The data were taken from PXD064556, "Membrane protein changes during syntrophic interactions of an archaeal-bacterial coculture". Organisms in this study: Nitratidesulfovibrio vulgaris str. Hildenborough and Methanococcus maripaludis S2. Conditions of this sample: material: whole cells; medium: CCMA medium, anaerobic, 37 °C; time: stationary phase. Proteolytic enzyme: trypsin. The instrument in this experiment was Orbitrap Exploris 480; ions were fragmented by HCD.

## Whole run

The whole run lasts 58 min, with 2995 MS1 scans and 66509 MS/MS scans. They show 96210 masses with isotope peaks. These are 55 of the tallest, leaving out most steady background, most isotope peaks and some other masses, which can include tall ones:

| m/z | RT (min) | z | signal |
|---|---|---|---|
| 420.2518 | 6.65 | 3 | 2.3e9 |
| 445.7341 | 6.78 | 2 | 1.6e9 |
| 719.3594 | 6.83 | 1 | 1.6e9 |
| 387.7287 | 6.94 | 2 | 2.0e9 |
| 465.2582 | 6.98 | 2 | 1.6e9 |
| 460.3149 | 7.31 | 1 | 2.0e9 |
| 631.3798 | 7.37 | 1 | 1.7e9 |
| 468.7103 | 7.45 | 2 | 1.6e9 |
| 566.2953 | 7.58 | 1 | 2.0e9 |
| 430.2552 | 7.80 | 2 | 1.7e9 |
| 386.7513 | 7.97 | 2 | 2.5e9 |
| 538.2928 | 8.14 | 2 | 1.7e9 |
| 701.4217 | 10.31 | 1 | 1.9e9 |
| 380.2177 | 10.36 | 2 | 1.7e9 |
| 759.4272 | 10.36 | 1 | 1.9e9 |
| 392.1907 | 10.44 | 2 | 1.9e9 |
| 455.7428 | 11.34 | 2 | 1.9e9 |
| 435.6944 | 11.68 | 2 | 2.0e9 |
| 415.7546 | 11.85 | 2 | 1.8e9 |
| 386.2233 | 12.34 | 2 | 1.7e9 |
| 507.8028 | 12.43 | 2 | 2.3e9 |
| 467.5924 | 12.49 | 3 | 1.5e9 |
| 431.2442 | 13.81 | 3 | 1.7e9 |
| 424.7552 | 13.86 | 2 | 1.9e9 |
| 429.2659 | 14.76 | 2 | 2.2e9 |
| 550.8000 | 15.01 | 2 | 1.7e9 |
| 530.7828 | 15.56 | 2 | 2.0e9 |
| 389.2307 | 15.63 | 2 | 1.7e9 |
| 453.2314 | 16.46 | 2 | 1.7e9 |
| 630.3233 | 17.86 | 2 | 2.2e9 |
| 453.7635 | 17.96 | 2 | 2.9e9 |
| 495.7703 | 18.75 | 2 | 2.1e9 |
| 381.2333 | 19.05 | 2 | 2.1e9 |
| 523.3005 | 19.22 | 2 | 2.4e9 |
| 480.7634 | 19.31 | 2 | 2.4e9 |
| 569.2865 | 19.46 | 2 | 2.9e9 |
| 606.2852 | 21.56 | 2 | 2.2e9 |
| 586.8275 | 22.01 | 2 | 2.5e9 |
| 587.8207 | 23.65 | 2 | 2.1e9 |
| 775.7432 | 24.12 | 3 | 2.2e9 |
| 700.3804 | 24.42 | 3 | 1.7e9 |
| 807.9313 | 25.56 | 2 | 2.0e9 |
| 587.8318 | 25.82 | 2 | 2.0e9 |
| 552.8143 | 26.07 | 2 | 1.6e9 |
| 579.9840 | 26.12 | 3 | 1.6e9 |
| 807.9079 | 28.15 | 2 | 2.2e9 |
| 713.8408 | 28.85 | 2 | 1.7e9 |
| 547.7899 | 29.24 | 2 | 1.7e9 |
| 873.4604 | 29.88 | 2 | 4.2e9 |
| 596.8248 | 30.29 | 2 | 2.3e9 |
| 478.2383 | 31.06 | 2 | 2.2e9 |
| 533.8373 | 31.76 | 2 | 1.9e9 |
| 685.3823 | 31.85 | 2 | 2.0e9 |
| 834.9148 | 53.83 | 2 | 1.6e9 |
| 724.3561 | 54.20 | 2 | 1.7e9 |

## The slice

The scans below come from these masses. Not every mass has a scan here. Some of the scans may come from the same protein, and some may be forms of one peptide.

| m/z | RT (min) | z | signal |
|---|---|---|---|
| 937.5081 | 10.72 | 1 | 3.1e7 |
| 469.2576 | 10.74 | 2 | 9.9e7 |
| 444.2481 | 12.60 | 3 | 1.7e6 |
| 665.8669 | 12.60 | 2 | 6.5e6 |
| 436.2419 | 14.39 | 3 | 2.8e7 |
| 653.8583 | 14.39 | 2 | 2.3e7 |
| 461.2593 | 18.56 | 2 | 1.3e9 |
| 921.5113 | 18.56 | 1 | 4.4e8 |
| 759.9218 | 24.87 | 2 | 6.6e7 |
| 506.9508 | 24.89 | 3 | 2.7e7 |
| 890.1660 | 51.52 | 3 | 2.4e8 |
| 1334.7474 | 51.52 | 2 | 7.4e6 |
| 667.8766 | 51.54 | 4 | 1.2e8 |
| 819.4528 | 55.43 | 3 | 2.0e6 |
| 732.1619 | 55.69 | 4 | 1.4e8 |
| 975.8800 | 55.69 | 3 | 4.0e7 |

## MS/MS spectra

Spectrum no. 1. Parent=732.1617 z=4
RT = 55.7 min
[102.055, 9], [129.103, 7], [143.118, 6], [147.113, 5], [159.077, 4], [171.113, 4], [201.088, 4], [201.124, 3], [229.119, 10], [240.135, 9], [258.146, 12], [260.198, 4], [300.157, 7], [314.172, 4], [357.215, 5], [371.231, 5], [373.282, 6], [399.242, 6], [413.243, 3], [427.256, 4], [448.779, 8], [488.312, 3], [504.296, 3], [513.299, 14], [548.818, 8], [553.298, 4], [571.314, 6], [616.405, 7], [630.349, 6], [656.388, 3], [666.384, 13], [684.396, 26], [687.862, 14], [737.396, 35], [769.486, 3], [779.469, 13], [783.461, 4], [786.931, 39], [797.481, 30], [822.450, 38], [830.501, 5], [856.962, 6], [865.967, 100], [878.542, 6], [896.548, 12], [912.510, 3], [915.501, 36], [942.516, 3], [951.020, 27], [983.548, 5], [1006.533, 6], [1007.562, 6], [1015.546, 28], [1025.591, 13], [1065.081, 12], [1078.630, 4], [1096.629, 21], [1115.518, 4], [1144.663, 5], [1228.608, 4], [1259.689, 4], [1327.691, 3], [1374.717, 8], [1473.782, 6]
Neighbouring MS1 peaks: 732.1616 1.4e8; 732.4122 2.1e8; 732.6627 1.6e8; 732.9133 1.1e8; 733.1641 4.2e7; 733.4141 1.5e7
Identified fragments:
y16(2+) 865.967
y14(2+) 786.931
y15(2+) 822.450
y17(2+) 915.501
y13(2+) 737.396
b7 797.481
y19(2+) 1015.546
y18(2+) 951.020
b6 684.396
b10 1096.629
b9(2+) 513.299
y12(2+) 687.862
b7-18 779.469
b9 1025.591
b6-18 666.384
b8 896.548
b2 258.146
y20(2+) 1065.081
int. VE 229.119
a1 102.055
b2-18 240.135
b10(2+) 548.818
y12 1374.717
b8(2+) 448.779
int. VEA 300.157
y1-18 129.103
y5 616.405
b5 571.314
y13 1473.782
y19-18(2+) 1006.533
y3 373.282
b7(2+) 399.242
y16-18(2+) 856.962
y11(2+) 630.349
b8-18 878.542
int. AV-28 143.118
y1 147.113
y10 1144.663
y7 830.501
y6-18(2+) 357.215
b3 371.231
int. AE 201.088
int. LAE 314.172
int. LAEI 427.256
y2 260.198
int. SA 159.077
b5-18 553.298
int. AV 171.113
y11 1259.689
int. VE-28 201.124
b9-18(2+) 504.296
int. IVEA 413.243
y4 488.312
a7 769.486
Peptide call: EKLAEIIVEAVSAVVDDEGKVDKDLIK
Reliability: 0.99
Protein: Thermosome subunit (groL, A0A2L1CBG1, Methanococcus maripaludis)

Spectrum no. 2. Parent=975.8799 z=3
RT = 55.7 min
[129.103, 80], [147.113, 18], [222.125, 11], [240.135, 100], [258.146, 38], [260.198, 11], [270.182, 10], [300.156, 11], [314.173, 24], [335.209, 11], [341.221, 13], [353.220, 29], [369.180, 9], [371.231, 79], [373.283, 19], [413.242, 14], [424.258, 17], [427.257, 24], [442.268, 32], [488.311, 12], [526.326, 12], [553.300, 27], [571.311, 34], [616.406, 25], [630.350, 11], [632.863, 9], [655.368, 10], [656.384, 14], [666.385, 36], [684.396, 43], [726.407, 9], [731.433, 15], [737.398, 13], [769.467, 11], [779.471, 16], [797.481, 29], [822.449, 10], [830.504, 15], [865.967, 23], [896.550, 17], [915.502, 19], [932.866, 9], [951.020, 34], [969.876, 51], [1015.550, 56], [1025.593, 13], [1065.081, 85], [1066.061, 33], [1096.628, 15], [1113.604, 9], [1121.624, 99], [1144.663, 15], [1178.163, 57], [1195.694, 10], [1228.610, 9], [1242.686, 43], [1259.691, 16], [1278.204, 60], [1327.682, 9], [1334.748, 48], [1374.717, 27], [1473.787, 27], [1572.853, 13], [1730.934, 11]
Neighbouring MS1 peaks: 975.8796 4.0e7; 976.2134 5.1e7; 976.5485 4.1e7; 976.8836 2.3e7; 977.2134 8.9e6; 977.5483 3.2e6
The same neutral mass as scan 1, in a different charge state and at about the same time. The peaks in common include scan 1's y13, y13(2+), y15(2+), y16(2+), y17(2+), y18(2+), y19(2+) and y20(2+).
Identified fragments:
b2-18 240.135
y21(2+) 1121.624
y20(2+) 1065.081
y1-18 129.103
b3 371.231
y24(2+) 1278.204
y22(2+) 1178.163
y19(2+) 1015.550
prec-18(3+) 969.876
y25(2+) 1334.748
y23(2+) 1242.686
b6 684.396
b2 258.146
b6-18 666.385
b5 571.311
y18(2+) 951.020
b4 442.268
b3-18 353.220
b7 797.481
b5-18 553.300
y12 1374.717
y13 1473.787
y5 616.406
int. LAE 314.173
int. LAEI 427.257
y16(2+) 865.967
y17(2+) 915.502
y3 373.283
y1 147.113
b8 896.550
b4-18 424.258
y11 1259.691
b7-18 779.471
b10 1096.628
y10 1144.663
y7 830.504
y6 731.433
int. IVEA 413.242
b9 1025.593
y13(2+) 737.398
y14 1572.853
y4 488.311
y2 260.198
y16 1730.934
int. VEA 300.156
y11(2+) 630.350
b11 1195.694
y15(2+) 822.449
int. AVV 270.182
y26(3+) 932.866
b12-18(2+) 632.863
Peptide call: EKLAEIIVEAVSAVVDDEGKVDKDLIK
Reliability: 0.99
Protein: Thermosome subunit (groL, A0A2L1CBG1, Methanococcus maripaludis)

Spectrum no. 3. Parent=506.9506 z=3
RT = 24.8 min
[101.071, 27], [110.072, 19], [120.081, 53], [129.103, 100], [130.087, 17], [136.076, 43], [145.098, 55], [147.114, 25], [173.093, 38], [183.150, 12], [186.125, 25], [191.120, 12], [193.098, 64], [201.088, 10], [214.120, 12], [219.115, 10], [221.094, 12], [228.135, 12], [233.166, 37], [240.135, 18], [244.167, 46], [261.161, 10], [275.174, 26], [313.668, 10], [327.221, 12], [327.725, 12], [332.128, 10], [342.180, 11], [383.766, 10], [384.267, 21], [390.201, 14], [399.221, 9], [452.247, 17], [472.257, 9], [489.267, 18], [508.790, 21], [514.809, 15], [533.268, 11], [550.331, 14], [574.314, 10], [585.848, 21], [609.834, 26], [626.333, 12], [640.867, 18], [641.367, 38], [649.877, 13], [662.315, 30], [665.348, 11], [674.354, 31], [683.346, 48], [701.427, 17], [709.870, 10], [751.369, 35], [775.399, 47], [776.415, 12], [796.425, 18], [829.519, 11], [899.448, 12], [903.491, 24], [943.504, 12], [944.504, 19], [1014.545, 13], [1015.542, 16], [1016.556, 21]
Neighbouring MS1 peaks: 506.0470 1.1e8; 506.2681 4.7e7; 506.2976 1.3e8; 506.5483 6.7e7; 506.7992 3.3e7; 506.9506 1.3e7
Identified fragments:
y1-18 129.103
a2 193.098
imm Y 136.076
y12-17(2+) 641.367
imm Q 101.071
y1 147.114
y11(2+) 585.848
y12-18(2+) 640.867
y6 701.427
y1-17 130.087
y9(2+) 514.809
y10(2+) 550.331
y12(2+) 649.877
b2 221.094
int. AAA 214.120
y7 829.519
int. QAAA 342.180
b3-17 332.128
Peptide call: GYQAAAQKAQELLK
Reliability: 0.99
Protein: Thermosome subunit (groL, A0A2L1CBG1, Methanococcus maripaludis)
Likely interfering peptide: TAEAMLKIEEATGR (3+), giving b2 173.093, y5 533.268, y6 662.315, y7 775.399, y8 903.491

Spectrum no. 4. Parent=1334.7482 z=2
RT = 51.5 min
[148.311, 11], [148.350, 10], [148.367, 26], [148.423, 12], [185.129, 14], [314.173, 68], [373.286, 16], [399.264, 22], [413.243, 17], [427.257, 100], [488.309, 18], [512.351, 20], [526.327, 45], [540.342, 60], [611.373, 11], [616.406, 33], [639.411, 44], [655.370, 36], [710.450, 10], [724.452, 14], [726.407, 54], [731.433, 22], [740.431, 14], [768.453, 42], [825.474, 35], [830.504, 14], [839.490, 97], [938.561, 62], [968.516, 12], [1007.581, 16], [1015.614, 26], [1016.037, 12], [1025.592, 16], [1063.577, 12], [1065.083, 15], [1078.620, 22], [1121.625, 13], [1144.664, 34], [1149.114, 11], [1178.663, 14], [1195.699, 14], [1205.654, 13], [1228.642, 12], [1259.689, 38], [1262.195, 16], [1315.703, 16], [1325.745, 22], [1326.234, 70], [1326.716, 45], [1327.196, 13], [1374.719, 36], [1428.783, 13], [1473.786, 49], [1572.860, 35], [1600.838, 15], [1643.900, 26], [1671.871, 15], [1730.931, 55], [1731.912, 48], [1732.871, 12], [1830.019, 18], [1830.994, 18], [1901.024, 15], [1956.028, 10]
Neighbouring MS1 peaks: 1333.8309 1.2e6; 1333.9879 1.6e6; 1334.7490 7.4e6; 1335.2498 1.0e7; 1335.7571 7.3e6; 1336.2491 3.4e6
Compared with scan 1, this peptide measures about 257.14 Da lighter. Shared peaks include that scan's y4, y5, y7, y10, y11, y12, y13 and y20(2+). Shifted by that mass: that scan's b5 to 314.173 (b3 here), b6 to 427.257 (b4 here), b7 to 540.342 (b5 here), b8 to 639.411 (b6 here), b9 to 768.453 (b7 here).
Identified fragments:
b4 427.257
b8 839.490
prec-17(2+) 1326.234
b3 314.173
b9 938.561
b5 540.342
y16 1730.931
y13 1473.786
b6 639.411
b7 768.453
y11 1259.689
y12 1374.719
y14 1572.860
y10 1144.664
y5 616.406
y15 1643.900
y9 1015.614
a4 399.264
b11-18 1078.620
prec-18(2+) 1325.745
y6 731.433
y4 488.309
int. IVEA 413.243
b10 1025.592
y3 373.286
b10-18 1007.581
y20(2+) 1065.083
y18 1901.024
y7 830.504
b2 185.129
b12 1195.699
y21(2+) 1121.625
Peptide call: LAEIIVEAVSAVVDDEGKVDKDLIK
Reliability: 0.99
Protein: Thermosome subunit (groL, A0A2L1CBG1, Methanococcus maripaludis)
Likely interfering peptide: NGAGLMGLGVQAGDISFIEDLTHVVR (2+), giving y6 724.452, y8 968.516, y11 1315.703, y12 1428.783, y14 1600.838, y15 1671.871, y18 1956.028

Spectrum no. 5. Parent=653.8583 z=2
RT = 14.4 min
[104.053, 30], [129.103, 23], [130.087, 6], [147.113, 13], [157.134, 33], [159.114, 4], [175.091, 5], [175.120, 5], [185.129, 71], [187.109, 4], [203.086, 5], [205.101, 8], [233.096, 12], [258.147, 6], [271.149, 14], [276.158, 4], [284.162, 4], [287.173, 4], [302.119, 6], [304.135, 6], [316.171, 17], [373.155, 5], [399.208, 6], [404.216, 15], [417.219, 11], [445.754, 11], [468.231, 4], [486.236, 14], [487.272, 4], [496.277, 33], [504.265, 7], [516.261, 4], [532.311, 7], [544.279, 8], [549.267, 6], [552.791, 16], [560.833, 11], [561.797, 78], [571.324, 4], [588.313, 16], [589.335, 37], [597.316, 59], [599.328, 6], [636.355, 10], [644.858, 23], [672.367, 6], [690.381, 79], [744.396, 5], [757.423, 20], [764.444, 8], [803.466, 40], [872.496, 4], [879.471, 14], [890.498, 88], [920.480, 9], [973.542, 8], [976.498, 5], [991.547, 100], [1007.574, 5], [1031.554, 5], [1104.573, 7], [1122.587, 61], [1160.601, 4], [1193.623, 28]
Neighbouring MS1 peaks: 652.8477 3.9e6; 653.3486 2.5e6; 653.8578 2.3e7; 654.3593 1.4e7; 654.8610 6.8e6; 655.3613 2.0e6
Identified fragments:
y10 991.547
y9 890.498
y7 690.381
y11(2+) 561.797
b2 185.129
y11 1122.587
y12(2+) 597.316
y8 803.466
y6 589.335
y10(2+) 496.277
a2 157.134
imm M 104.053
y12 1193.623
y1-18 129.103
prec-18(2+) 644.858
b3 316.171
y11-18(2+) 552.791
y12-18(2+) 588.313
y4 404.216
b5-18 486.236
y1 147.113
int. MT 233.096
b4 417.219
y9(2+) 445.754
int. MT-28 205.101
y10-18 973.542
y11-18 1104.573
y5 532.311
y1-17 130.087
y7-18 672.367
b4-18 399.208
int. AMT 304.135
b6-18 599.328
y2-18 258.147
int. AM-28 175.091
b11 1031.554
int. AM 203.086
y2 276.158
y10-18(2+) 487.272
b12 1160.601
y6-18 571.324
int. TGK 287.173
y9-18 872.496
Peptide call: IAMTSITGKGAEK
Reliability: 0.99
Protein: Thermosome subunit (groL, A0A2L1CBG1, Methanococcus maripaludis)

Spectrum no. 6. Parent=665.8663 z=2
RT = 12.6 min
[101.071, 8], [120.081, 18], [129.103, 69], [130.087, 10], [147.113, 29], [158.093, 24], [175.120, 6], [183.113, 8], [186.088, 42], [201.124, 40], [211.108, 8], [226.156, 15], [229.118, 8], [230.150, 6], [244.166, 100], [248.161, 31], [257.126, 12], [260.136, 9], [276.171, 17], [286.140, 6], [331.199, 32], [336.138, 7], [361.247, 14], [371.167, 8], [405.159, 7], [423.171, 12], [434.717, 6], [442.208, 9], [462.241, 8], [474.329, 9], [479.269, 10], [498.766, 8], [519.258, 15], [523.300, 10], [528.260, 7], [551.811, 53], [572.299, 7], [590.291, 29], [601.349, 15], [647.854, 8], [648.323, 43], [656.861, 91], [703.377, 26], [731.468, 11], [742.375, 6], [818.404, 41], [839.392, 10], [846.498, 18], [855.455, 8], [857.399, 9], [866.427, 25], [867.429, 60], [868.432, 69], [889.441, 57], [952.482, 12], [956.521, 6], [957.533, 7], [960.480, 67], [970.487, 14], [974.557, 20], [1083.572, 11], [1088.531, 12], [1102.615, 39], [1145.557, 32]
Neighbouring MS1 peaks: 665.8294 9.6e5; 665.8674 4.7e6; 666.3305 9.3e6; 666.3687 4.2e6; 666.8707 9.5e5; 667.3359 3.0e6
Identified fragments:
prec-18(2+) 656.861
y1-18 129.103
y10(2+) 551.811
a2 201.124
y10 1102.615
y2 248.161
y1 147.113
y8 974.557
y7 846.498
y11(2+) 601.349
y3 361.247
b9 970.487
int. GAQ 257.126
b9-18 952.482
b10 1083.572
y6 731.468
b8-18 839.392
y9(2+) 523.300
y8-17(2+) 479.269
y1-17 130.087
y4 474.329
b8 857.399
b2-18 211.108
b2 229.118
imm Q 101.071
y8-17 957.533
y2-18 230.150
b3 286.140
Peptide call: EVGAQDKEILTK
Reliability: 0.99
Protein: Thermosome subunit (groL, A0A2L1CBG1, Methanococcus maripaludis)

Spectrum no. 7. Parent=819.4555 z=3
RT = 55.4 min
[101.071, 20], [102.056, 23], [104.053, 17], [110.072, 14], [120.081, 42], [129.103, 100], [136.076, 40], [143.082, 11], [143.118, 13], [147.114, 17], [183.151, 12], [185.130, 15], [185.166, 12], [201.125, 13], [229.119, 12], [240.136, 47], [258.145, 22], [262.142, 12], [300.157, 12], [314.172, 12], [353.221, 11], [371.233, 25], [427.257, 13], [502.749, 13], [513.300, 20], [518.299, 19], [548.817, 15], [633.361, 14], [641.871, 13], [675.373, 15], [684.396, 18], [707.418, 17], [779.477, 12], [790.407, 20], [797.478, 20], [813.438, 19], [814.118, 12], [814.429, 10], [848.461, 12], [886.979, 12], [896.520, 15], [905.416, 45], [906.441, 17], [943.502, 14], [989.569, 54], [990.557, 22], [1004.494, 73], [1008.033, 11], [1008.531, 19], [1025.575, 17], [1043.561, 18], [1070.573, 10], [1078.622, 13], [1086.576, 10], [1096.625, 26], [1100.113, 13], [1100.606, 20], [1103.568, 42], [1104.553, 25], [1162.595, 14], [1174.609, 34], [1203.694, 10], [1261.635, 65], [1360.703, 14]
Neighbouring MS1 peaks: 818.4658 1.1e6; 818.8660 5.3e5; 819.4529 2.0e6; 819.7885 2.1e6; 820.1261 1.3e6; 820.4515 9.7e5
Compared with scan 1, this peptide measures about 469.27 Da lighter. Shared peaks include scan 1's b3, b6, b7, b9, b9(2+), b10, b10(2+) and y1. Moved by the same mass, divided by the ion's charge: that scan's y11 to 790.407 (y7 here), y13 to 1004.494 (y9 here), y13(2+) to 502.749 (y9(2+) here).
Identified fragments:
y1-18 129.103
y9 1004.494
y12 1261.635
b2-18 240.136
y8 905.416
y10 1103.568
y11 1174.609
b10 1096.625
b3 371.233
a1 102.056
b2 258.145
y21(2+) M+1 1100.606
b9(2+) 513.300
y7 790.407
b7 797.478
y19(2+) M+1 1008.531
prec-18(3+) 813.438
y20(2+) 1043.561
b6 684.396
b9 1025.575
y1 147.114
int. LA 185.130
b10(2+) 548.817
y6 675.373
y18(2+) 943.502
y13 1360.703
b12-17(2+) 633.361
int. VE-28 201.125
int. LAEI 427.257
b12(2+) 641.871
b10-18 1078.622
y21(2+) 1100.113
y9(2+) 502.749
int. LAE 314.172
b7-18 779.477
int. VEA 300.157
y2 262.142
y17(2+) 886.979
int. VE 229.119
b3-18 353.221
y19(2+) 1008.033
Peptide call: EKLAEIIVEAVSAVVDDEGKVDK
Reliability: 0.90
Protein: Thermosome subunit (groL, A0A2L1CBG1, Methanococcus maripaludis)

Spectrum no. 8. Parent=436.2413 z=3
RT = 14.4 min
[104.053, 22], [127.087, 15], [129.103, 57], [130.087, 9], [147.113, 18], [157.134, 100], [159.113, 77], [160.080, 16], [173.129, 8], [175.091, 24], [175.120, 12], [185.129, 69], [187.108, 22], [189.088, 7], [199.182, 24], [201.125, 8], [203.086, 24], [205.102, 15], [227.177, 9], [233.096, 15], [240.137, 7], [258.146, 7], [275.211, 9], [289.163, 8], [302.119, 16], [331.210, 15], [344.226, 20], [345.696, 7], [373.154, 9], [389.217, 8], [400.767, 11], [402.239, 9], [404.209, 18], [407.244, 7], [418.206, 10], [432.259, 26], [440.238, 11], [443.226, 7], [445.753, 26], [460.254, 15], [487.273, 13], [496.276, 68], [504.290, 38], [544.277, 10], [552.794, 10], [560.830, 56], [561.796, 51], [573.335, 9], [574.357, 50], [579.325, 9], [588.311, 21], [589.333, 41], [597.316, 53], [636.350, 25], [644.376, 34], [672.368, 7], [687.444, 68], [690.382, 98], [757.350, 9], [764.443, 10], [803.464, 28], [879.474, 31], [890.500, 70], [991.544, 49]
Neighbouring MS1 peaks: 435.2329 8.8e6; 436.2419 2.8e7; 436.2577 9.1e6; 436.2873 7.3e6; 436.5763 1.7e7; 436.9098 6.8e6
The same neutral mass as scan 5, in a different charge state and at about the same time. The peaks in common include that scan's y7, y8, y9, y9(2+), y10, y10(2+), y11(2+) and y12(2+).
Identified fragments:
a2 157.134
y7 690.382
y9 890.500
b2 185.129
y10(2+) 496.276
y1-18 129.103
y12(2+) 597.316
y11(2+) 561.796
y10 991.544
y6 589.333
y8 803.464
y9(2+) 445.753
int. AM-28 175.091
int. AM 203.086
imm M 104.053
y12-18(2+) 588.311
y1 147.113
int. MT-28 205.102
int. MT 233.096
y10-18(2+) 487.273
y11-18(2+) 552.794
y8(2+) 402.239
y1-17 130.087
int. SI 201.125
int. SI-28 173.129
int. TS 189.088
y7(2+) 345.696
y2-18 258.146
y7-18 672.368
Peptide call: IAMTSITGKGAEK
Reliability: 0.99
Protein: Thermosome subunit (groL, A0A2L1CBG1, Methanococcus maripaludis)
Likely interfering peptide: SVLKDKGFTVGR (3+), giving y1 175.120, b2 187.108, y3 331.210, y4 432.259, y5 579.325, y6 636.350, y7 764.443, y8 879.474

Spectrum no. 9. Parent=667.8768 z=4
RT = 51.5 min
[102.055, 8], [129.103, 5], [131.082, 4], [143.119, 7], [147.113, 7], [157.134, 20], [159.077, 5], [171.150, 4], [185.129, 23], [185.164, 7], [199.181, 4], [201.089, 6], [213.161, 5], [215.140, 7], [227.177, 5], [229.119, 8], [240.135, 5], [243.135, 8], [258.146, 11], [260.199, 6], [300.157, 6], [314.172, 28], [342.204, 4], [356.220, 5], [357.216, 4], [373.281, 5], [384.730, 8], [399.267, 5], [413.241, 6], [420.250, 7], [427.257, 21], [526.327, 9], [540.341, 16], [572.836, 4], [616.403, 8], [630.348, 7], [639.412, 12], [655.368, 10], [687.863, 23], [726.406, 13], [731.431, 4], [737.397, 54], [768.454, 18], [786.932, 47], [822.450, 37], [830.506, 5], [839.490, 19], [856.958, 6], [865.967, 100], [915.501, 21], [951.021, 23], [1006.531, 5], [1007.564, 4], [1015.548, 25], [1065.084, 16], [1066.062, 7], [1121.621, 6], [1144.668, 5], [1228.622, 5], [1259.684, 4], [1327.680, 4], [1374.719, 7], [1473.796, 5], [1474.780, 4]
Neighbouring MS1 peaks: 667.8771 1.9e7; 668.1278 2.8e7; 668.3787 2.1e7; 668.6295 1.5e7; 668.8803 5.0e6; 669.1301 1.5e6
The same neutral mass as scan 4, in a different charge state and at about the same time. Shared peaks include scan 4's y6, y7, y10, y11, y12, y13, y20(2+) and y21(2+).
Identified fragments:
y16(2+) 865.967
y13(2+) 737.397
y14(2+) 786.932
y15(2+) 822.450
b3 314.172
y19(2+) 1015.548
y12(2+) 687.863
b2 185.129
y18(2+) 951.021
y17(2+) 915.501
b4 427.257
a2 157.134
b8 839.490
b7 768.454
y20(2+) 1065.084
b5 540.341
b6 639.412
int. AVS 258.146
imm E 102.055
int. EI 243.135
y5 616.403
int. VE 229.119
y11(2+) 630.348
int. IV-28 185.164
y12 1374.719
y1 147.113
int. EI-28 215.140
y21(2+) 1121.621
y16-18(2+) 856.958
int. AE 201.089
int. IVEA 413.241
y2 260.199
int. VEA 300.157
y19-18(2+) 1006.531
y3 373.281
int. IV 213.161
y13 1473.796
int. II 227.177
int. SA 159.077
y1-18 129.103
int. AVS-18 240.135
y7 830.506
y10 1144.668
int. EII 356.220
y6 731.431
int. SA-28 131.082
y10(2+) 572.836
int. II-28 199.181
y11 1259.684
int. IVE 342.204
y6-18(2+) 357.216
Peptide call: LAEIIVEAVSAVVDDEGKVDKDLIK
Reliability: 0.99
Protein: Thermosome subunit (groL, A0A2L1CBG1, Methanococcus maripaludis)

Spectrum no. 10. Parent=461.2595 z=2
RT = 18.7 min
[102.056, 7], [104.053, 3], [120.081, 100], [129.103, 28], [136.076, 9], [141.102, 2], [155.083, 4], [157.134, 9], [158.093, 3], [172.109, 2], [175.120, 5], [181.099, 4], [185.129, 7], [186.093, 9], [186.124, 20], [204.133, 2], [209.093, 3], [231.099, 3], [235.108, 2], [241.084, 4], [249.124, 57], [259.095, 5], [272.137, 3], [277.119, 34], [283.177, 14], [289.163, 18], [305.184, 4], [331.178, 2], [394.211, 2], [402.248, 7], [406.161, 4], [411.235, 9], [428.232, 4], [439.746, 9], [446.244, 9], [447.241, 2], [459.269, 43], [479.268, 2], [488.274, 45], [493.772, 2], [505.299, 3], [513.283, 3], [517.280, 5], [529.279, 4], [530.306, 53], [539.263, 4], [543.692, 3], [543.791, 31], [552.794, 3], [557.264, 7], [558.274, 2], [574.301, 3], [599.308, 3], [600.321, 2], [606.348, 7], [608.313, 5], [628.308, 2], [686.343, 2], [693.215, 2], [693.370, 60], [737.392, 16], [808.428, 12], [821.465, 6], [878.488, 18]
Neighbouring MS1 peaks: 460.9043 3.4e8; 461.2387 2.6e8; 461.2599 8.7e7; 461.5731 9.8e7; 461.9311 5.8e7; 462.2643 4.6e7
Against scan 5, the neutral mass is about 385.20 Da lighter. The peaks in common include that scan's b2. Shifted by that mass: that scan's y6 to 204.133 (y2 here), y7 to 305.184 (y3 here), y9 to 505.299 (y5 here), y10 to 606.348 (y6 here), y11 to 737.392 (y7 here).
Identified fragments:
y5-17 488.274
y1-18 129.103
y2-18 186.124
y7 737.392
y8 808.428
a2 157.134
b2 185.129
y6 606.348
y3 305.184
y5 505.299
imm M 104.053
y2 204.133
Peptide call: IAMTSITGK
Reliability: 0.90
Protein: Thermosome subunit (groL, A0A2L1CBG1, Methanococcus maripaludis)
Likely interfering peptide: FEEPGKYAGLGGR (3+), giving y1 175.120, b2 277.119, y3 289.163, y4 402.248, b3 406.161, y5 459.269, y6 530.306, y7 693.370, y8 821.465, y9 878.488

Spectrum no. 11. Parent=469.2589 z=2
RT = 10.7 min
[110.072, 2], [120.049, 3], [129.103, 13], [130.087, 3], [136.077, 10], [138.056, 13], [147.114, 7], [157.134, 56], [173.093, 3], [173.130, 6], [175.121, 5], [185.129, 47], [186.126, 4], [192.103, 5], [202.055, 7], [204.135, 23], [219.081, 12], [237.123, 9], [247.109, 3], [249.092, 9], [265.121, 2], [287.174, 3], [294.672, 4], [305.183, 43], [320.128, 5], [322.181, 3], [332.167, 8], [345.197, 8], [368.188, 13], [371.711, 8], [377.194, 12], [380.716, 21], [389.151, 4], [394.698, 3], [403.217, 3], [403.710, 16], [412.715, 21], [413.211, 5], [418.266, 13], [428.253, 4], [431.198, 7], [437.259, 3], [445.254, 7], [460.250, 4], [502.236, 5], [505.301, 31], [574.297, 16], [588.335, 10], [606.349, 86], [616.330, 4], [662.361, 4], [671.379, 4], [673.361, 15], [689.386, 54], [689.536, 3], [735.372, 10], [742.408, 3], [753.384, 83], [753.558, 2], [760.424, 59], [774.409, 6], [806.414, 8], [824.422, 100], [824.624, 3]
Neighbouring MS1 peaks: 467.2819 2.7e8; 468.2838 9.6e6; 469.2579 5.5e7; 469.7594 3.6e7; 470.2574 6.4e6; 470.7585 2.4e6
Against scan 10, the neutral mass is about 16.00 Da heavier. Recurring here: scan 10's b2, y2, y3, y5 and y6. Shifted by that mass: that scan's y7 to 753.384, y8 to 824.422.
Identified fragments:
y8 824.422
y6 606.349
y7 753.384
y8-64 760.424
a2 157.134
y7-64 689.386
b2 185.129
y3 305.183
y5 505.301
y2 204.135
y8(2+) 412.715
y8-64(2+) 380.716
y8-18(2+) 403.710
y7-18(2+) 368.188
y4 418.266
y1-18 129.103
y7(2+) 377.194
int. AM[+15.9949] 219.081
y6-18 588.335
y7-18 735.372
int. M[+15.9949]T 249.092
b3 332.167
y8-18 806.414
y7-64(2+) 345.197
y1 147.114
b5-18 502.236
int. AM[+15.9949]T 320.128
y6-18(2+) 294.672
y2-18 186.126
prec-18(2+) 460.250
y1-17 130.087
int. TSIT 403.217
prec-64(2+) 437.259
y3-18 287.174
Peptide call: IAM[+15.9949]TSITGK
Reliability: 0.99
Protein: Thermosome subunit (groL, A0A2L1CBG1, Methanococcus maripaludis)

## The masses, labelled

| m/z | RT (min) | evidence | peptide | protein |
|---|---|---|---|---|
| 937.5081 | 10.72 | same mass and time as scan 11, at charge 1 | IAM[+15.9949]TSITGK | groL |
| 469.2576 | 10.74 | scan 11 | IAM[+15.9949]TSITGK | groL |
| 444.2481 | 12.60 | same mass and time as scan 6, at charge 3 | EVGAQDKEILTK | groL |
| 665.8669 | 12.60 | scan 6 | EVGAQDKEILTK | groL |
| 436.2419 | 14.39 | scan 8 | IAMTSITGKGAEK | groL |
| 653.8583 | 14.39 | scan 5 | IAMTSITGKGAEK | groL |
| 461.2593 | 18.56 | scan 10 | IAMTSITGK | groL |
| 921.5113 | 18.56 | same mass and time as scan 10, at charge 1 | IAMTSITGK | groL |
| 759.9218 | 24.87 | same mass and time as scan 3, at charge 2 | GYQAAAQKAQELLK | groL |
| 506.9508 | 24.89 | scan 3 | GYQAAAQKAQELLK | groL |
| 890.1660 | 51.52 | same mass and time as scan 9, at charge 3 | LAEIIVEAVSAVVDDEGKVDKDLIK | groL |
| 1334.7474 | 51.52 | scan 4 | LAEIIVEAVSAVVDDEGKVDKDLIK | groL |
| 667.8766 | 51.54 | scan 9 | LAEIIVEAVSAVVDDEGKVDKDLIK | groL |
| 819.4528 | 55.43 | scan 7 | EKLAEIIVEAVSAVVDDEGKVDK | groL |
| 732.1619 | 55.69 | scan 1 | EKLAEIIVEAVSAVVDDEGKVDKDLIK | groL |
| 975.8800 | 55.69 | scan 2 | EKLAEIIVEAVSAVVDDEGKVDKDLIK | groL |

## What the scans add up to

- Scans 1, 2, 3, 4, 5, 6, 7, 8, 9, 10 and 11: 7 peptides of Thermosome subunit (groL, A0A2L1CBG1, Methanococcus maripaludis). These scans cover residues 123-136, 141-165 and 168-194 of its 543 residues.